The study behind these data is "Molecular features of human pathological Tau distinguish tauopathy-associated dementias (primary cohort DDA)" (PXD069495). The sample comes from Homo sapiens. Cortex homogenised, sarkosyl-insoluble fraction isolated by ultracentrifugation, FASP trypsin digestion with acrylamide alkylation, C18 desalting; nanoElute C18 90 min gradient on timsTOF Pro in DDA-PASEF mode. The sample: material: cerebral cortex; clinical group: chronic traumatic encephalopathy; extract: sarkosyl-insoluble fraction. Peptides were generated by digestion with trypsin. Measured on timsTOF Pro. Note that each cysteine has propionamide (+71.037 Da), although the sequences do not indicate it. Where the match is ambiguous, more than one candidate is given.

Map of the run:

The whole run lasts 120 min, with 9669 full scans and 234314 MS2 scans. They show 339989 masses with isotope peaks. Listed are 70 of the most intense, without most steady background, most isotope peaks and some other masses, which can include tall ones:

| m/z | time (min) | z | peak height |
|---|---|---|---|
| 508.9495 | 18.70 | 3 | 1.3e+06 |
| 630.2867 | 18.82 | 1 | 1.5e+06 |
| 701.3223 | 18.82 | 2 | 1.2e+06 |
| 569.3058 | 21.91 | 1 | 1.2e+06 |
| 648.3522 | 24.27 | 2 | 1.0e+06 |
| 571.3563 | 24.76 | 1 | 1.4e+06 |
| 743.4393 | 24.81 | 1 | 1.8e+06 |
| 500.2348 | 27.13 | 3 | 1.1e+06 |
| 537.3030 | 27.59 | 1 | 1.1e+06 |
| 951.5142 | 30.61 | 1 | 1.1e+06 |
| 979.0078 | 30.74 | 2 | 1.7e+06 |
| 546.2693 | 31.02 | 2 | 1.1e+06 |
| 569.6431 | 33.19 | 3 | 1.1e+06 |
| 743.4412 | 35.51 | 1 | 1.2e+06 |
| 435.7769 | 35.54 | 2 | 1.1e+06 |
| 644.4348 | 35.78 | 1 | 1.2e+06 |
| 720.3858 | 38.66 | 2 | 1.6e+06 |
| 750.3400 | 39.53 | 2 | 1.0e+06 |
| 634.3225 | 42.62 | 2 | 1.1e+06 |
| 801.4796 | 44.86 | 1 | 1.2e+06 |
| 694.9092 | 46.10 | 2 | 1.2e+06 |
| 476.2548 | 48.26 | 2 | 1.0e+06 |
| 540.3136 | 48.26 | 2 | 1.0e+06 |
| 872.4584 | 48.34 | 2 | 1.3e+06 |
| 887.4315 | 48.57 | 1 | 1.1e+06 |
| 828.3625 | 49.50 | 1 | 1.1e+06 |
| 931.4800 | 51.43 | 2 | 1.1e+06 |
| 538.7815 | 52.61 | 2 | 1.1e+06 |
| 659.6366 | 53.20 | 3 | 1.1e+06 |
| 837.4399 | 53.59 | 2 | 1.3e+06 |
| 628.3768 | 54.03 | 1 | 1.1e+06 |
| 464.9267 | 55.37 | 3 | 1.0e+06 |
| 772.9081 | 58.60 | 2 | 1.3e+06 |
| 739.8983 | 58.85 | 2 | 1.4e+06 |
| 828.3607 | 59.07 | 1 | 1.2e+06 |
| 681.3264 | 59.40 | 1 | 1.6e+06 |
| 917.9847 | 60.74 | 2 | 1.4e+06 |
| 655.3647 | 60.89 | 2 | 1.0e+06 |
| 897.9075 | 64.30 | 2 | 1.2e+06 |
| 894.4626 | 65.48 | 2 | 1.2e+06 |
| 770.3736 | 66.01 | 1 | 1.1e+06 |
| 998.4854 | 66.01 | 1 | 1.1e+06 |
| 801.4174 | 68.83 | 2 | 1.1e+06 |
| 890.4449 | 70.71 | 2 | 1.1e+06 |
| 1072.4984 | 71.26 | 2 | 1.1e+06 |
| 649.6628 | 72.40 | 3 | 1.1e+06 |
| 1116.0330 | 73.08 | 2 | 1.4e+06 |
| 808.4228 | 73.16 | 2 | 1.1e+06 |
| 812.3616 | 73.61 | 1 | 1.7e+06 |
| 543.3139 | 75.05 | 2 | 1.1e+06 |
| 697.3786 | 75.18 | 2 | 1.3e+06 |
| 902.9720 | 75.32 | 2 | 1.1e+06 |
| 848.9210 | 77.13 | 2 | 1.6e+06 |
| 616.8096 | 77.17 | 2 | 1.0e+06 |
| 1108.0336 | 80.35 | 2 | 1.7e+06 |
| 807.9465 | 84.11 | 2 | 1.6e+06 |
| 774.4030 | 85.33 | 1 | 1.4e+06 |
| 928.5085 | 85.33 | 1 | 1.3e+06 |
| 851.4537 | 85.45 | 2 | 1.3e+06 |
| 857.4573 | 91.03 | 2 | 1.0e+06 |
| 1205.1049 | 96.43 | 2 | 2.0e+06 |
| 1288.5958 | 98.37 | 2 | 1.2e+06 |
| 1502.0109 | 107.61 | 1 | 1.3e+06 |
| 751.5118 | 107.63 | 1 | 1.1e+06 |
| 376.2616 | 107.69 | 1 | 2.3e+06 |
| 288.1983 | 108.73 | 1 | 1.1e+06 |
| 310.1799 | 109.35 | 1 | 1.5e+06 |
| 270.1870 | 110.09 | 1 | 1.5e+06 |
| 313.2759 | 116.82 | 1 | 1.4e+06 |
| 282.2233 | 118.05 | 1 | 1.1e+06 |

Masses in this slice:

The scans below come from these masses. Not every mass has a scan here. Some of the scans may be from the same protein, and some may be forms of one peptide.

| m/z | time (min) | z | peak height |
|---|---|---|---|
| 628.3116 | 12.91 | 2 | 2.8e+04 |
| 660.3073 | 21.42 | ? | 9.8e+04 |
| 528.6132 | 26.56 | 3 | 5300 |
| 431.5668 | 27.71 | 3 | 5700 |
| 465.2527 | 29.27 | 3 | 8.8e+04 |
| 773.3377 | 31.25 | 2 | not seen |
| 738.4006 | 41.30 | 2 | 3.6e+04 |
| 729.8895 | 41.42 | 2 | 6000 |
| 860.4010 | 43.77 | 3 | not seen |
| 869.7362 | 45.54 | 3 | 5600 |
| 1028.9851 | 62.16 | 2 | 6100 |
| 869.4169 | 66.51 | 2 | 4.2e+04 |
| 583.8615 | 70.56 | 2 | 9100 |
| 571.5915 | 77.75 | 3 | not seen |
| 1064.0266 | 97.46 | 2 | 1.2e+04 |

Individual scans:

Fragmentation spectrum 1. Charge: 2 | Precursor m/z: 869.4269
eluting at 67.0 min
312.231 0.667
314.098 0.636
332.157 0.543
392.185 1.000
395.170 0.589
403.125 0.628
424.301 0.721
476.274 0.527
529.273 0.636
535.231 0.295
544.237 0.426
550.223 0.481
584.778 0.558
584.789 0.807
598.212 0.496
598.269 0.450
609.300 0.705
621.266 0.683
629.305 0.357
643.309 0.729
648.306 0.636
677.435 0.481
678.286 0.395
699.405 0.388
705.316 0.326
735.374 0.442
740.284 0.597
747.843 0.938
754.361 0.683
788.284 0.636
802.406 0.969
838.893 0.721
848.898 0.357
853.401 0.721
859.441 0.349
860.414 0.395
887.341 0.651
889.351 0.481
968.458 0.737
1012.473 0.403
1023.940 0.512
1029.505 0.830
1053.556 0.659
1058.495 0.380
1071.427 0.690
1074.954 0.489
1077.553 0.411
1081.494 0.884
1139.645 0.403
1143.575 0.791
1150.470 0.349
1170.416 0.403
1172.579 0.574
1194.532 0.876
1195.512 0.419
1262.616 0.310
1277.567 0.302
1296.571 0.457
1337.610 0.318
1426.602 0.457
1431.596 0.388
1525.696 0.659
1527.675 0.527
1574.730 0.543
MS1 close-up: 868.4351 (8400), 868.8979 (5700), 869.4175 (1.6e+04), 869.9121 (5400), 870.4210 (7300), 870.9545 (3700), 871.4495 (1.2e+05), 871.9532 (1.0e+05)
Rank 1: VLVMTNDYYYTDIK, good, 90%
Protein: Voltage-dependent calcium channel subunit alpha-2/delta-3 (CACNA2D3, Q8IZS8)
Fragment assignments:
  476.27 y4
  802.41 y6
  1194.53 y9
  648.31 y10(2+)
  1426.60 y11
  1525.70 y12
  312.23 b3
  1277.57 y10-H2O
  705.32 y11-NH3(2+)
  754.36 y12-H2O(2+)
  1081.49 b9-H2O
  1574.73 b13-NH3
  860.41 prec-H2O(2+)

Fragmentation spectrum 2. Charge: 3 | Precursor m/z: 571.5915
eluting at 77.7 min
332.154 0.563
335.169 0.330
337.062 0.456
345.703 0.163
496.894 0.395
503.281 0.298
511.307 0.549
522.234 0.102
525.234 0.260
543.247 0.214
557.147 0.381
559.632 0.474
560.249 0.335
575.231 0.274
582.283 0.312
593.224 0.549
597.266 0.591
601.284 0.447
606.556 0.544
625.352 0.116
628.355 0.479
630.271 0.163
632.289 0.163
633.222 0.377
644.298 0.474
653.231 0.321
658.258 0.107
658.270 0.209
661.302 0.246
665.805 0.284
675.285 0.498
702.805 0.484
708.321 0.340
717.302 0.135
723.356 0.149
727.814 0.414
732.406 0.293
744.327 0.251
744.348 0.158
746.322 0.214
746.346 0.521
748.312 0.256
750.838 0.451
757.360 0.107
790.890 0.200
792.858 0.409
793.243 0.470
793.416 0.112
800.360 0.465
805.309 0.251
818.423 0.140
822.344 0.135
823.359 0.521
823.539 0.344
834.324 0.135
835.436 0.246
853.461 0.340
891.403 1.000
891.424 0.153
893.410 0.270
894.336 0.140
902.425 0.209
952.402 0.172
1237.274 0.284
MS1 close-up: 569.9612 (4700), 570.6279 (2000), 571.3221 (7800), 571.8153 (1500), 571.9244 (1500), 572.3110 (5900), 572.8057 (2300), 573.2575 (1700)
Rank 1: DPPHNNFFFFDGMK, firm, 99%
Protein: SUMO-activating enzyme subunit 1 (SAE1, Q9UBE0)
Fragment assignments:
  335.17 y3
  597.27 y5
  744.35 y6
  891.40 y7
  750.84 y12(2+)
  675.29 b6
  822.34 b7
  632.29 b10(2+)
  658.26 b6-NH3
  952.40 b8-NH3

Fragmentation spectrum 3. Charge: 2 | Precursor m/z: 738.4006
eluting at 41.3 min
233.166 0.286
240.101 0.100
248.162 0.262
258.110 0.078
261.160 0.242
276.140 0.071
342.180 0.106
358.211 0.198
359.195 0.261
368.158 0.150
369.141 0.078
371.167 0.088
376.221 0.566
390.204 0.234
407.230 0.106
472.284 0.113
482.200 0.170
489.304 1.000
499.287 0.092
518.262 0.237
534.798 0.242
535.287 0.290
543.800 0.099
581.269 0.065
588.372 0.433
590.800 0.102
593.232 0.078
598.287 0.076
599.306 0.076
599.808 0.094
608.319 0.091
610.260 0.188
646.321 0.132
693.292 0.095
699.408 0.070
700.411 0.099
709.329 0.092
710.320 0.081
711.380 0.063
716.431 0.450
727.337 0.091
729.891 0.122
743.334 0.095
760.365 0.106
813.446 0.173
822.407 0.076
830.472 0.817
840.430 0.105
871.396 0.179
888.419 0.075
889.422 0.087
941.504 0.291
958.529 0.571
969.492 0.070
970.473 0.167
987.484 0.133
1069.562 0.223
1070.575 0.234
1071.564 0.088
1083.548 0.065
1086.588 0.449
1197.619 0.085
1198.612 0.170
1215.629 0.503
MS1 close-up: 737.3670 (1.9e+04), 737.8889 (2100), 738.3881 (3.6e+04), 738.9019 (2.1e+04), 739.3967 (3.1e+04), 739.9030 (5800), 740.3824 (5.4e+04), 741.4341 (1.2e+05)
Rank 1: FLEQQNQVLQTK, firm, 99%
Protein: Keratin, type II cytoskeletal 1 (KRT1, P04264) (or a close relative), a common contaminant
Fragment assignments:
  248.16 y2
  376.22 y3
  489.30 y4
  588.37 y5
  716.43 y6
  830.47 y7
  958.53 y8
  1086.59 y9
  543.80 y9(2+)
  1215.63 y10
  608.32 y10(2+)
  261.16 b2
  390.20 b3
  518.26 b4
  646.32 b5
  760.37 b6
  888.42 b7
  987.48 b8
  358.21 y3-H2O
  359.20 y3-NH3
  472.28 y4-NH3
  699.41 y6-NH3
  813.45 y7-NH3
  407.23 y7-NH3(2+)
  941.50 y8-NH3
  1069.56 y9-NH3
  534.80 y9-H2O(2+)
  535.29 y9-NH3(2+)
  1197.62 y10-H2O
  1198.61 y10-NH3
  599.31 y10-H2O(2+)
  599.81 y10-NH3(2+)
  743.33 b6-NH3
  871.40 b7-NH3
  969.49 b8-H2O
  970.47 b8-NH3
  1083.55 b9-NH3
  233.17 a2
  729.89 prec-NH3(2+)
  258.11 internal EQ
  342.18 internal NQV
  371.17 internal QQN

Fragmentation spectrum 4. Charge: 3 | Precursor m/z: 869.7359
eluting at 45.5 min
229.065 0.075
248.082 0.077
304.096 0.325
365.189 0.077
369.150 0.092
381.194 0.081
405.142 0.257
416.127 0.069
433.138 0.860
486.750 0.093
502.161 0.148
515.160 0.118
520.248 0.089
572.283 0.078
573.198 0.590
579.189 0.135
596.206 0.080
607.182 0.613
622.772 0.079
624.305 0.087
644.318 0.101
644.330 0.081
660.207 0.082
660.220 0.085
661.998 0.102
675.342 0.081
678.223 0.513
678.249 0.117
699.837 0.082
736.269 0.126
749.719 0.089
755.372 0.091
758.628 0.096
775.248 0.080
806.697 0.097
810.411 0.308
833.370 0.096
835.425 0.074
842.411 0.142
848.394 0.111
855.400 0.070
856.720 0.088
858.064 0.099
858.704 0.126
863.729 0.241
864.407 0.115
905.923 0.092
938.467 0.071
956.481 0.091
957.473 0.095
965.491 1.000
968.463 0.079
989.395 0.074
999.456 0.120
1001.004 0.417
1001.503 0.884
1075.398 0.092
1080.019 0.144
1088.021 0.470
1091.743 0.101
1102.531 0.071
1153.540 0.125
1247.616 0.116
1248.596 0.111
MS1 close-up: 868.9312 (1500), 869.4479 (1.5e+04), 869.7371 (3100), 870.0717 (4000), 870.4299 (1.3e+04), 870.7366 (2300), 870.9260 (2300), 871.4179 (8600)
Rank 1: [Formyl]-MSGECAPNVSVSVSTSHTTISGGGSR, tentative, 40%
Protein: Keratin, type II cytoskeletal 1 (KRT1, P04264) (or a close relative), a common contaminant, if the peptide is right
Fragment assignments:
  520.25 y6
  835.43 y9
  486.75 y10(2+)
  1247.62 y13
  624.31 y13(2+)
  810.41 y17(2+)
  965.49 y20(2+)
  1001.00 y21(2+)
  1088.02 y22(2+)
  304.10 b3
  433.14 b4
  607.18 b5
  678.22 b6
  1075.40 b10
  572.28 y12-NH3(2+)
  956.48 y20-H2O(2+)
  229.07 b2-H2O
  660.21 b6-H2O
  405.14 a4
  579.19 a5
  863.73 prec-H2O(3+)
  1001.50 y21(2+) iso1

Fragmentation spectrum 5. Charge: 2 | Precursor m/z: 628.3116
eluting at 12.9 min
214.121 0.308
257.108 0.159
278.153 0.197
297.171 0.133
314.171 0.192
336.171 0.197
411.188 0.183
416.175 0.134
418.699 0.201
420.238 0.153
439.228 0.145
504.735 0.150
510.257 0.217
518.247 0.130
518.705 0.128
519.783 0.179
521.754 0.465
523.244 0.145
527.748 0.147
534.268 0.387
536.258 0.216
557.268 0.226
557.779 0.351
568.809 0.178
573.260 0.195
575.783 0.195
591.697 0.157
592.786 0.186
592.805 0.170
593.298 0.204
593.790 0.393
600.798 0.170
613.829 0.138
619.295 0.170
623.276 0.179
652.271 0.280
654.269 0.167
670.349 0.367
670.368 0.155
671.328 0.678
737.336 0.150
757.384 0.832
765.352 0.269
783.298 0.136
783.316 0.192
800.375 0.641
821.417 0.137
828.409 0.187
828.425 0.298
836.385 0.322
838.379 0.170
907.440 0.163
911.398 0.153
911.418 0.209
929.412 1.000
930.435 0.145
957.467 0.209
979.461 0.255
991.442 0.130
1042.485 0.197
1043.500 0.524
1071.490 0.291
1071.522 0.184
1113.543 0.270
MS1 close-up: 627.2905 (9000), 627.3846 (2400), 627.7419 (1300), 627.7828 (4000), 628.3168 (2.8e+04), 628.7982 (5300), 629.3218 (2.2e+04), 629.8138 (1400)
Rank 1: AAALEEHNAAMK, firm, 99%
Protein: Hamartin (TSC1, Q92574)
Fragment assignments:
  278.15 y2
  534.27 y5
  671.33 y6
  336.17 y6(2+)
  800.38 y7
  929.41 y8
  1042.49 y9
  521.75 y9(2+)
  1113.54 y10
  557.27 y10(2+)
  592.79 y11(2+)
  214.12 b3
  836.39 b8
  418.70 b8(2+)
  907.44 b9
  911.40 y8-H2O
  619.30 prec-H2O(2+)
  314.17 internal ALE

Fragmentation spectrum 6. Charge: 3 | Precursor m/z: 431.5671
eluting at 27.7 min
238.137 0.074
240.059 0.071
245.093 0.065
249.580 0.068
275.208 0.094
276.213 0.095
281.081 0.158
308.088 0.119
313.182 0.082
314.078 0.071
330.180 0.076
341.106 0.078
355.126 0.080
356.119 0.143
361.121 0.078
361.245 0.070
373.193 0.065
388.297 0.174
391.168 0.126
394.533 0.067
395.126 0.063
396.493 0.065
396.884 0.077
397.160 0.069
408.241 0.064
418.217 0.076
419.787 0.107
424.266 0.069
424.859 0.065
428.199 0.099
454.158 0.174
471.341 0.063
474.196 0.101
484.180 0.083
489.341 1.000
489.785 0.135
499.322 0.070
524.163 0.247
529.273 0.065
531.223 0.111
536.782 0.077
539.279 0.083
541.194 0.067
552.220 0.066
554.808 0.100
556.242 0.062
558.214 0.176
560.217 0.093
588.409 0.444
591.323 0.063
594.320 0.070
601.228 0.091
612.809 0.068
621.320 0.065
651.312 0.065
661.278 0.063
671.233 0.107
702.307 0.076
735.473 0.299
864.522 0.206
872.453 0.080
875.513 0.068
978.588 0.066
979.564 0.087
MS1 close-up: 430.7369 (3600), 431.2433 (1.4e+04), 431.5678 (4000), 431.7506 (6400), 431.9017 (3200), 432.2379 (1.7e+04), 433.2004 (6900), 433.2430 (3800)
Rank 1: NAENEFVTIKK, firm, 99%
Protein: Keratin, type II cytoskeletal 1 (KRT1, P04264) (or a close relative), a common contaminant
Fragment assignments:
  275.21 y2
  388.30 y3
  489.34 y4
  588.41 y5
  735.47 y6
  864.52 y7
  489.79 y8(2+)
  558.21 b5
  541.19 b5-NH3

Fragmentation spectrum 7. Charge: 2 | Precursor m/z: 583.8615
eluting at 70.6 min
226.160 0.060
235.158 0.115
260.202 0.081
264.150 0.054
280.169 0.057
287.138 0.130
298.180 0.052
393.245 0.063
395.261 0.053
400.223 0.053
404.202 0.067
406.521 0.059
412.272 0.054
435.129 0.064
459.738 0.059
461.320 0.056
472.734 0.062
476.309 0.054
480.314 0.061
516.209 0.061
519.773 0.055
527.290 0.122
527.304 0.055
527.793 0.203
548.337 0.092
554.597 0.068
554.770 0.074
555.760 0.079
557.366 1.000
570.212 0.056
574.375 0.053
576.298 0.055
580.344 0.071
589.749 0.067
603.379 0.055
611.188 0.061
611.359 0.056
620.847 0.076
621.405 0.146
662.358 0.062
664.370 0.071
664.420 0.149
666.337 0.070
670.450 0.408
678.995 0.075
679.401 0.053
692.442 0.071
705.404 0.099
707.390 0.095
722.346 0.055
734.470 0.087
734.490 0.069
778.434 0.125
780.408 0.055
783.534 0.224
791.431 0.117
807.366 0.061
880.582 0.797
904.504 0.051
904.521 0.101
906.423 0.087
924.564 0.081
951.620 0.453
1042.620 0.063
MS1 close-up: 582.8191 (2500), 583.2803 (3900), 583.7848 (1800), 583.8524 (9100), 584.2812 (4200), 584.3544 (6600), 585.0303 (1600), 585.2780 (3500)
Rank 1: SQAPLLPSLLK, firm, 99%
Protein: Hamartin (TSC1, Q92574)
Fragment assignments:
  557.37 y5
  670.45 y6
  783.53 y7
  880.58 y8
  951.62 y9
  476.31 y9(2+)
  287.14 b3

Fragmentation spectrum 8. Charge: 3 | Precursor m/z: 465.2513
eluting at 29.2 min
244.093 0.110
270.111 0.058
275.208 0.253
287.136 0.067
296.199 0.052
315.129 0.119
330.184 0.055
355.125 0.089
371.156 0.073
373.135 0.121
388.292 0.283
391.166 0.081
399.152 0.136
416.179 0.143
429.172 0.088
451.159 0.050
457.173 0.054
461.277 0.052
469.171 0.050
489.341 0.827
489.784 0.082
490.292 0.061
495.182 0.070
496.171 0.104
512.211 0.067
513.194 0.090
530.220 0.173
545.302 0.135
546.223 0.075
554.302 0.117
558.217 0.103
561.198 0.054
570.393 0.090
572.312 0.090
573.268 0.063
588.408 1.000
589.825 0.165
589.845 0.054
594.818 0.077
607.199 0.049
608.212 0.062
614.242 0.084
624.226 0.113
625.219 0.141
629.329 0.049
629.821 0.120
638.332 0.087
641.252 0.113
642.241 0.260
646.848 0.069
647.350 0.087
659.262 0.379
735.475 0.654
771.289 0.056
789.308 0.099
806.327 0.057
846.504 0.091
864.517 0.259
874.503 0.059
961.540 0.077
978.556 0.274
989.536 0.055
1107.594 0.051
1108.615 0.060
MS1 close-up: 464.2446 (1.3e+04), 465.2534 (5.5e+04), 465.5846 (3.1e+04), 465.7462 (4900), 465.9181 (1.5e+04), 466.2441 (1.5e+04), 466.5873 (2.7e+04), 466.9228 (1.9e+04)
Compared with scan 6, this peptide measures about 101.05 Da heavier. Shared peaks include scan 6's y2, y3, y4, y5, y6, y7 and y8(2+). Moved by the same mass: that scan's b5 to 659.26 (b6 here).
Rank 1: TNAENEFVTIKK, firm, 99%
Protein: Keratin, type II cytoskeletal 1 (KRT1, P04264) (or a close relative), a common contaminant
Fragment assignments:
  275.21 y2
  388.29 y3
  489.34 y4
  588.41 y5
  735.48 y6
  864.52 y7
  978.56 y8
  489.78 y8(2+)
  1107.59 y9
  554.30 y9(2+)
  589.83 y10(2+)
  646.85 y11(2+)
  287.14 b3
  416.18 b4
  530.22 b5
  659.26 b6
  806.33 b7
  570.39 y5-H2O
  846.50 y7-H2O
  961.54 y8-NH3
  545.30 y9-H2O(2+)
  638.33 y11-NH3(2+)
  270.11 b3-NH3
  399.15 b4-NH3
  512.21 b5-H2O
  513.19 b5-NH3
  641.25 b6-H2O
  642.24 b6-NH3
  789.31 b7-NH3
  244.09 internal EN
  315.13 internal NAE
  355.13 internal ENE-H2O
  373.14 internal ENE
  429.17 internal NAEN
  461.28 internal FVTI
  647.35 y11(2+) iso1

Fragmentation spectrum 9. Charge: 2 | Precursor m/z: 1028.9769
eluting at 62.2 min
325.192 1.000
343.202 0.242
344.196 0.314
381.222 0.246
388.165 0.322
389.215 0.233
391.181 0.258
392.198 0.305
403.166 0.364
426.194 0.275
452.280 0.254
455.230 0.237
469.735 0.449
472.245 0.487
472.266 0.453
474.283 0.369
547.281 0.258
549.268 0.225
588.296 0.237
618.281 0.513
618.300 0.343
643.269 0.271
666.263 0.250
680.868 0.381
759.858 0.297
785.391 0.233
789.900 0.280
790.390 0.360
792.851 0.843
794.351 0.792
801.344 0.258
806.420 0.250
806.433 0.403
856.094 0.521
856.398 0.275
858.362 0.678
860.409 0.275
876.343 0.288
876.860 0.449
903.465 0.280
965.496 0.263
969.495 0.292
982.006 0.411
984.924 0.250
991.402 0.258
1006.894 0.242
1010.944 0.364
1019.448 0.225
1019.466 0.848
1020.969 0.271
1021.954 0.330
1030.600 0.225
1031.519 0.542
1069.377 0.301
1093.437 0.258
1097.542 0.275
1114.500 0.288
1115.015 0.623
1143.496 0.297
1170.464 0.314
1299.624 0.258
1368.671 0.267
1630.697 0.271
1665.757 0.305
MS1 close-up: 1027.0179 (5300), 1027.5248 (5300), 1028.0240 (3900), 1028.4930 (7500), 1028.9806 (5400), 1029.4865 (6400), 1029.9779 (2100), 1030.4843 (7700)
Rank 1: no reliable match

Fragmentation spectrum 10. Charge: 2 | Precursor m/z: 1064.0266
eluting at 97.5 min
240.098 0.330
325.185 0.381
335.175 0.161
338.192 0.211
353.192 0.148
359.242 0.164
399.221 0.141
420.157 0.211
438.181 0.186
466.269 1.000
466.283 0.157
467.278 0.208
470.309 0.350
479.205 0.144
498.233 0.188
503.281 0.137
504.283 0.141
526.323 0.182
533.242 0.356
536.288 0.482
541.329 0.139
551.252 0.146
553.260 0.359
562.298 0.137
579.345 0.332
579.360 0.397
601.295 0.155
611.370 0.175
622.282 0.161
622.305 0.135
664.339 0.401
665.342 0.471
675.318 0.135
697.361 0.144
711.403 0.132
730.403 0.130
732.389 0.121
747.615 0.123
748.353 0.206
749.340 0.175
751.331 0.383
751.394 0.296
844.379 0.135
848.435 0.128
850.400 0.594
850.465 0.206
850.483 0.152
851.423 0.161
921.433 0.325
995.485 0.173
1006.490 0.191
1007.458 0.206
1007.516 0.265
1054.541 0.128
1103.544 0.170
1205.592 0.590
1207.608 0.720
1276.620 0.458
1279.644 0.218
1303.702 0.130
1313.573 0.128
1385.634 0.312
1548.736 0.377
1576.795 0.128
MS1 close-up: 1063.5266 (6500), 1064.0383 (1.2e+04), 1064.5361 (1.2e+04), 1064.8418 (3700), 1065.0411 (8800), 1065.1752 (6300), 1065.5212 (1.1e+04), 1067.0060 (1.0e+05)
Rank 1: [Acetyl]-M[Oxidation]FTLAEVASLNDIQPTYR, good, 90%
Protein: Volume-regulated anion channel subunit LRRC8D (LRRC8D, Q7L1W4)
Fragment assignments:
  536.29 y4
  664.34 y5
  1006.49 y8
  1576.80 y14
  551.25 b4
  622.28 b5
  751.33 b6
  850.40 b7
  921.43 b8
  420.16 b3-H2O
  533.24 b4-H2O
  1103.54 b10-H2O

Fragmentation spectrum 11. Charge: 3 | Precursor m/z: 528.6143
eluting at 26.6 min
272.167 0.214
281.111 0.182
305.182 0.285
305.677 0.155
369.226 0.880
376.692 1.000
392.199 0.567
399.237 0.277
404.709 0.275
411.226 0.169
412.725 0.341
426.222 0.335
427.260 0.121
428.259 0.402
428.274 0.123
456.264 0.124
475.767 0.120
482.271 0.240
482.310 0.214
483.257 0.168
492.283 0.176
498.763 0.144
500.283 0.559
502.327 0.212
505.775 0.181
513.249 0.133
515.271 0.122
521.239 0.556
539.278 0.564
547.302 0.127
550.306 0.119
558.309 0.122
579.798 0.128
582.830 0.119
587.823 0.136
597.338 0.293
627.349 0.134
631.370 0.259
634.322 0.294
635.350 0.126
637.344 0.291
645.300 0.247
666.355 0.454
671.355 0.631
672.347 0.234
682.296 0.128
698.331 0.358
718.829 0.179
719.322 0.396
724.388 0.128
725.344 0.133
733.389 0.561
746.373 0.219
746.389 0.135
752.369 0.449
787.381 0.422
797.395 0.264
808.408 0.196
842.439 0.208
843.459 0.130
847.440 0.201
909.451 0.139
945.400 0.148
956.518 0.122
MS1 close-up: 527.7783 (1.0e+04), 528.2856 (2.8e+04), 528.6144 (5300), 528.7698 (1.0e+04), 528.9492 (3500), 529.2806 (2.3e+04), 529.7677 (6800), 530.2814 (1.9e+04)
Rank 1: RLETHDVVIECAK, firm, 99%
Protein: Hamartin (TSC1, Q92574)
Fragment assignments:
  392.20 y3
  521.24 y4
  634.32 y5
  733.39 y6
  399.24 b3
  500.28 b4
  637.34 b5
  752.37 b6
  376.69 b6(2+)
  426.22 b7(2+)
  482.27 b4-H2O
  483.26 b4-NH3
  587.82 b10-H2O(2+)

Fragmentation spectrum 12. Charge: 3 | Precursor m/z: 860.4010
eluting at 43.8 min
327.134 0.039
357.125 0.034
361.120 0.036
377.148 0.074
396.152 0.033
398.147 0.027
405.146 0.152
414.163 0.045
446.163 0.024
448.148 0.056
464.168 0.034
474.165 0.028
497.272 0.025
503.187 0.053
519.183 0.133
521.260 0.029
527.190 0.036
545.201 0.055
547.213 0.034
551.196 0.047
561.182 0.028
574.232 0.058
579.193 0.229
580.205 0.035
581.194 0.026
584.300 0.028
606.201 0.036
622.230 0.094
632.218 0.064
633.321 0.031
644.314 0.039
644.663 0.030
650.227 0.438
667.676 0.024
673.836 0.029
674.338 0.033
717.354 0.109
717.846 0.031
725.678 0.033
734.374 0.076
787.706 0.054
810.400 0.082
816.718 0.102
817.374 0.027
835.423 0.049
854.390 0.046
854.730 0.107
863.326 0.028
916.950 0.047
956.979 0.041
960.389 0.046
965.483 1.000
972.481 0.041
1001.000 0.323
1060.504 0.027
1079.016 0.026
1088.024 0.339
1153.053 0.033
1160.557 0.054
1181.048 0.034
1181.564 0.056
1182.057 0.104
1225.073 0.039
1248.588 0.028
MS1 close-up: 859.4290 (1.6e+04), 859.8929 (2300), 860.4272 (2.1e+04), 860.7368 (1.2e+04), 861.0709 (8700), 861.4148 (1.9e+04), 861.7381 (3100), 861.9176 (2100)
Rank 1: MSGECAPNVSVSVSTSHTTISGGGSR, firm, 99%
Protein: Keratin, type II cytoskeletal 1 (KRT1, P04264) (or a close relative), a common contaminant
Fragment assignments:
  633.32 y7
  734.37 y8
  835.42 y9
  972.48 y10
  1160.56 y12
  673.84 y14(2+)
  717.35 y15(2+)
  810.40 y17(2+)
  916.95 y19(2+)
  965.48 y20(2+)
  1001.00 y21(2+)
  1088.02 y22(2+)
  1181.05 y24(2+)
  787.71 y24(3+)
  816.72 y25(3+)
  405.15 b4
  579.19 b5
  650.23 b6
  960.39 b9
  521.26 y11-H2O(2+)
  956.98 y20-NH3(2+)
  1079.02 y22-H2O(2+)
  561.18 b5-H2O
  632.22 b6-H2O
  377.15 a4
  551.20 a5
  622.23 a6
  854.39 prec-H2O(3+)
  854.73 prec-NH3(3+)
  448.15 internal SGEC
  497.27 internal PNVSV
  584.30 internal PNVSVS
  674.34 y14(2+) iso1

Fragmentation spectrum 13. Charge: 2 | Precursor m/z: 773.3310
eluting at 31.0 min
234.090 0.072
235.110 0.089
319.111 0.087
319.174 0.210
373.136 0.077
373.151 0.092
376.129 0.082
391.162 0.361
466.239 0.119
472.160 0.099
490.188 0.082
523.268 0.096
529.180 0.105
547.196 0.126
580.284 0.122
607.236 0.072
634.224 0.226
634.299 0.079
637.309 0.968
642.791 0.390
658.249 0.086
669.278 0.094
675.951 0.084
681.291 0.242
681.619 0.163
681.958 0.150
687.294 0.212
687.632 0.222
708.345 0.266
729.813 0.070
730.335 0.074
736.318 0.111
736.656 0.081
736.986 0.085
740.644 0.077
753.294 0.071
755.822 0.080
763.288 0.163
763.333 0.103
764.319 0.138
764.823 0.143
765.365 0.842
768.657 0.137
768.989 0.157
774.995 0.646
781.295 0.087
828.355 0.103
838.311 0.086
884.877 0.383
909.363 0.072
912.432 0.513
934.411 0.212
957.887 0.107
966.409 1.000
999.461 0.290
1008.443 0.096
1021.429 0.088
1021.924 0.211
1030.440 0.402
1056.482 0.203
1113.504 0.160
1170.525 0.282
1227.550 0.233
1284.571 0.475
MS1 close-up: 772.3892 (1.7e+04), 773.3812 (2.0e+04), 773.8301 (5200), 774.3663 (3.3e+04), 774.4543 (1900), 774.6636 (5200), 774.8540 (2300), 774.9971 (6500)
Rank 1: SCGGGGGSFGAGGGFGSR, firm, 99%
Protein: Keratin, type II cytoskeletal 1 (KRT1, P04264) (or a close relative), a common contaminant
Fragment assignments:
  319.17 y3
  466.24 y4
  523.27 y5
  580.28 y6
  637.31 y7
  708.35 y8
  765.37 y9
  912.43 y10
  999.46 y11
  1056.48 y12
  1113.50 y13
  1170.53 y14
  1227.55 y15
  1284.57 y16
  642.79 y16(2+)
  729.81 y17(2+)
  319.11 b3
  376.13 b4
  547.20 b7
  634.22 b8
  781.30 b9
  838.31 b10
  909.36 b11
  472.16 b6-H2O
  529.18 b7-H2O
  763.29 b9-H2O
  234.09 a2
  753.29 a9
  764.32 prec-H2O(2+)
  764.82 prec-NH3(2+)

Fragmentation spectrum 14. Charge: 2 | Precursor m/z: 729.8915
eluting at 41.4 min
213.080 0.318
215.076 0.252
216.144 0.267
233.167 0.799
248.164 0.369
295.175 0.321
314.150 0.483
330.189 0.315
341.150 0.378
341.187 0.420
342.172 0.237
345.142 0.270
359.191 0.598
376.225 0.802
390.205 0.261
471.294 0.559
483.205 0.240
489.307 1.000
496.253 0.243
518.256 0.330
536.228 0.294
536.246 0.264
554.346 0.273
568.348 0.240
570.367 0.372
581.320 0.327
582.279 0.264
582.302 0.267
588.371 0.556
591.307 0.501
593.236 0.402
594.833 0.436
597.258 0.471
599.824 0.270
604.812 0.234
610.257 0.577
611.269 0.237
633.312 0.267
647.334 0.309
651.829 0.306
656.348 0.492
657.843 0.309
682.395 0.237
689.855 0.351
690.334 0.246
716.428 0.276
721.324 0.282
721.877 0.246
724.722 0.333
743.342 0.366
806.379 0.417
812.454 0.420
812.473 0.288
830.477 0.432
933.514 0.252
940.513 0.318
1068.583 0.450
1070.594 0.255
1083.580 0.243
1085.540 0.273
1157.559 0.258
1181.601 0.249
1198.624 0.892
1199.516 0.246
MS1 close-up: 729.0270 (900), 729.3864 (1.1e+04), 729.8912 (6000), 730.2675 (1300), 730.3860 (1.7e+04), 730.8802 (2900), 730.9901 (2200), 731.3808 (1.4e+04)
Rank 1: FLEQQ[Ammonia-loss]NQVLQTK, tentative, 45% or FLEQ[Ammonia-loss]QNQVLQTK, speculative, 25%
The site of the modification is ambiguous.
Protein: Keratin, type II cytoskeletal 1 (KRT1, P04264) (or a close relative), a common contaminant, if the peptide is right
Fragment assignments (best match):
  248.16 y2
  376.23 y3
  489.31 y4
  588.37 y5
  716.43 y6
  830.48 y7
  1198.62 y10
  656.35 y11(2+)
  390.21 b3
  518.26 b4
  743.34 b6
  359.19 y3-NH3
  471.29 y4-H2O
  570.37 y5-H2O
  812.45 y7-H2O
  1181.60 y10-NH3
  591.31 y10-NH3(2+)
  647.33 y11-H2O(2+)
  233.17 a2

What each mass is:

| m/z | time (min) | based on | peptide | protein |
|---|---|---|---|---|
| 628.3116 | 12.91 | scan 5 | AAALEEHNAAMK | TSC1 |
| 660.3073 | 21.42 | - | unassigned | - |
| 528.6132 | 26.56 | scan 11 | RLETHDVVIECAK | TSC1 |
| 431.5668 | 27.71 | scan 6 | NAENEFVTIKK | KRT1 (or a close relative), a contaminant |
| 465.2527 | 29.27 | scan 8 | TNAENEFVTIKK | KRT1 (or a close relative), a contaminant |
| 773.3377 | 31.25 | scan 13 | SCGGGGGSFGAGGGFGSR | KRT1 (or a close relative), a contaminant |
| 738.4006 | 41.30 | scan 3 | FLEQQNQVLQTK | KRT1 (or a close relative), a contaminant |
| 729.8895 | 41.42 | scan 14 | FLEQQ[Ammonia-loss]NQVLQTK (only a guess) | KRT1 (or a close relative), a contaminant, if the peptide is right |
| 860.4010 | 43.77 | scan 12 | MSGECAPNVSVSVSTSHTTISGGGSR | KRT1 (or a close relative), a contaminant |
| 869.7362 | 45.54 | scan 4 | [Formyl]-MSGECAPNVSVSVSTSHTTISGGGSR (only a guess) | KRT1 (or a close relative), a contaminant, if the peptide is right |
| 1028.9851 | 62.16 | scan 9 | unassigned | - |
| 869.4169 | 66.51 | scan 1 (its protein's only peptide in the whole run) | VLVMTNDYYYTDIK | CACNA2D3 (rests on one peptide) |
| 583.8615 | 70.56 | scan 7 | SQAPLLPSLLK | TSC1 |
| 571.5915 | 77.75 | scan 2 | DPPHNNFFFFDGMK | SAE1 |
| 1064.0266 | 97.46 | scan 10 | [Acetyl]-M[Oxidation]FTLAEVASLNDIQPTYR | LRRC8D |

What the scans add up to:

- Scans 3, 6, 8, 12 and 13: 5 peptides of Keratin, type II cytoskeletal 1 (KRT1, P04264), a common contaminant. These scans cover residues 48-65, 200-211, 278-289 and 493-518 of its 644 residues. 1 of the peptides could also come from a close relative. Scans 4 and 14 may belong here too.
- Scans 5, 7 and 11: 3 peptides of Hamartin (TSC1, Q92574). These scans cover residues 108-118, 249-261 and 726-737 of its 1164 residues.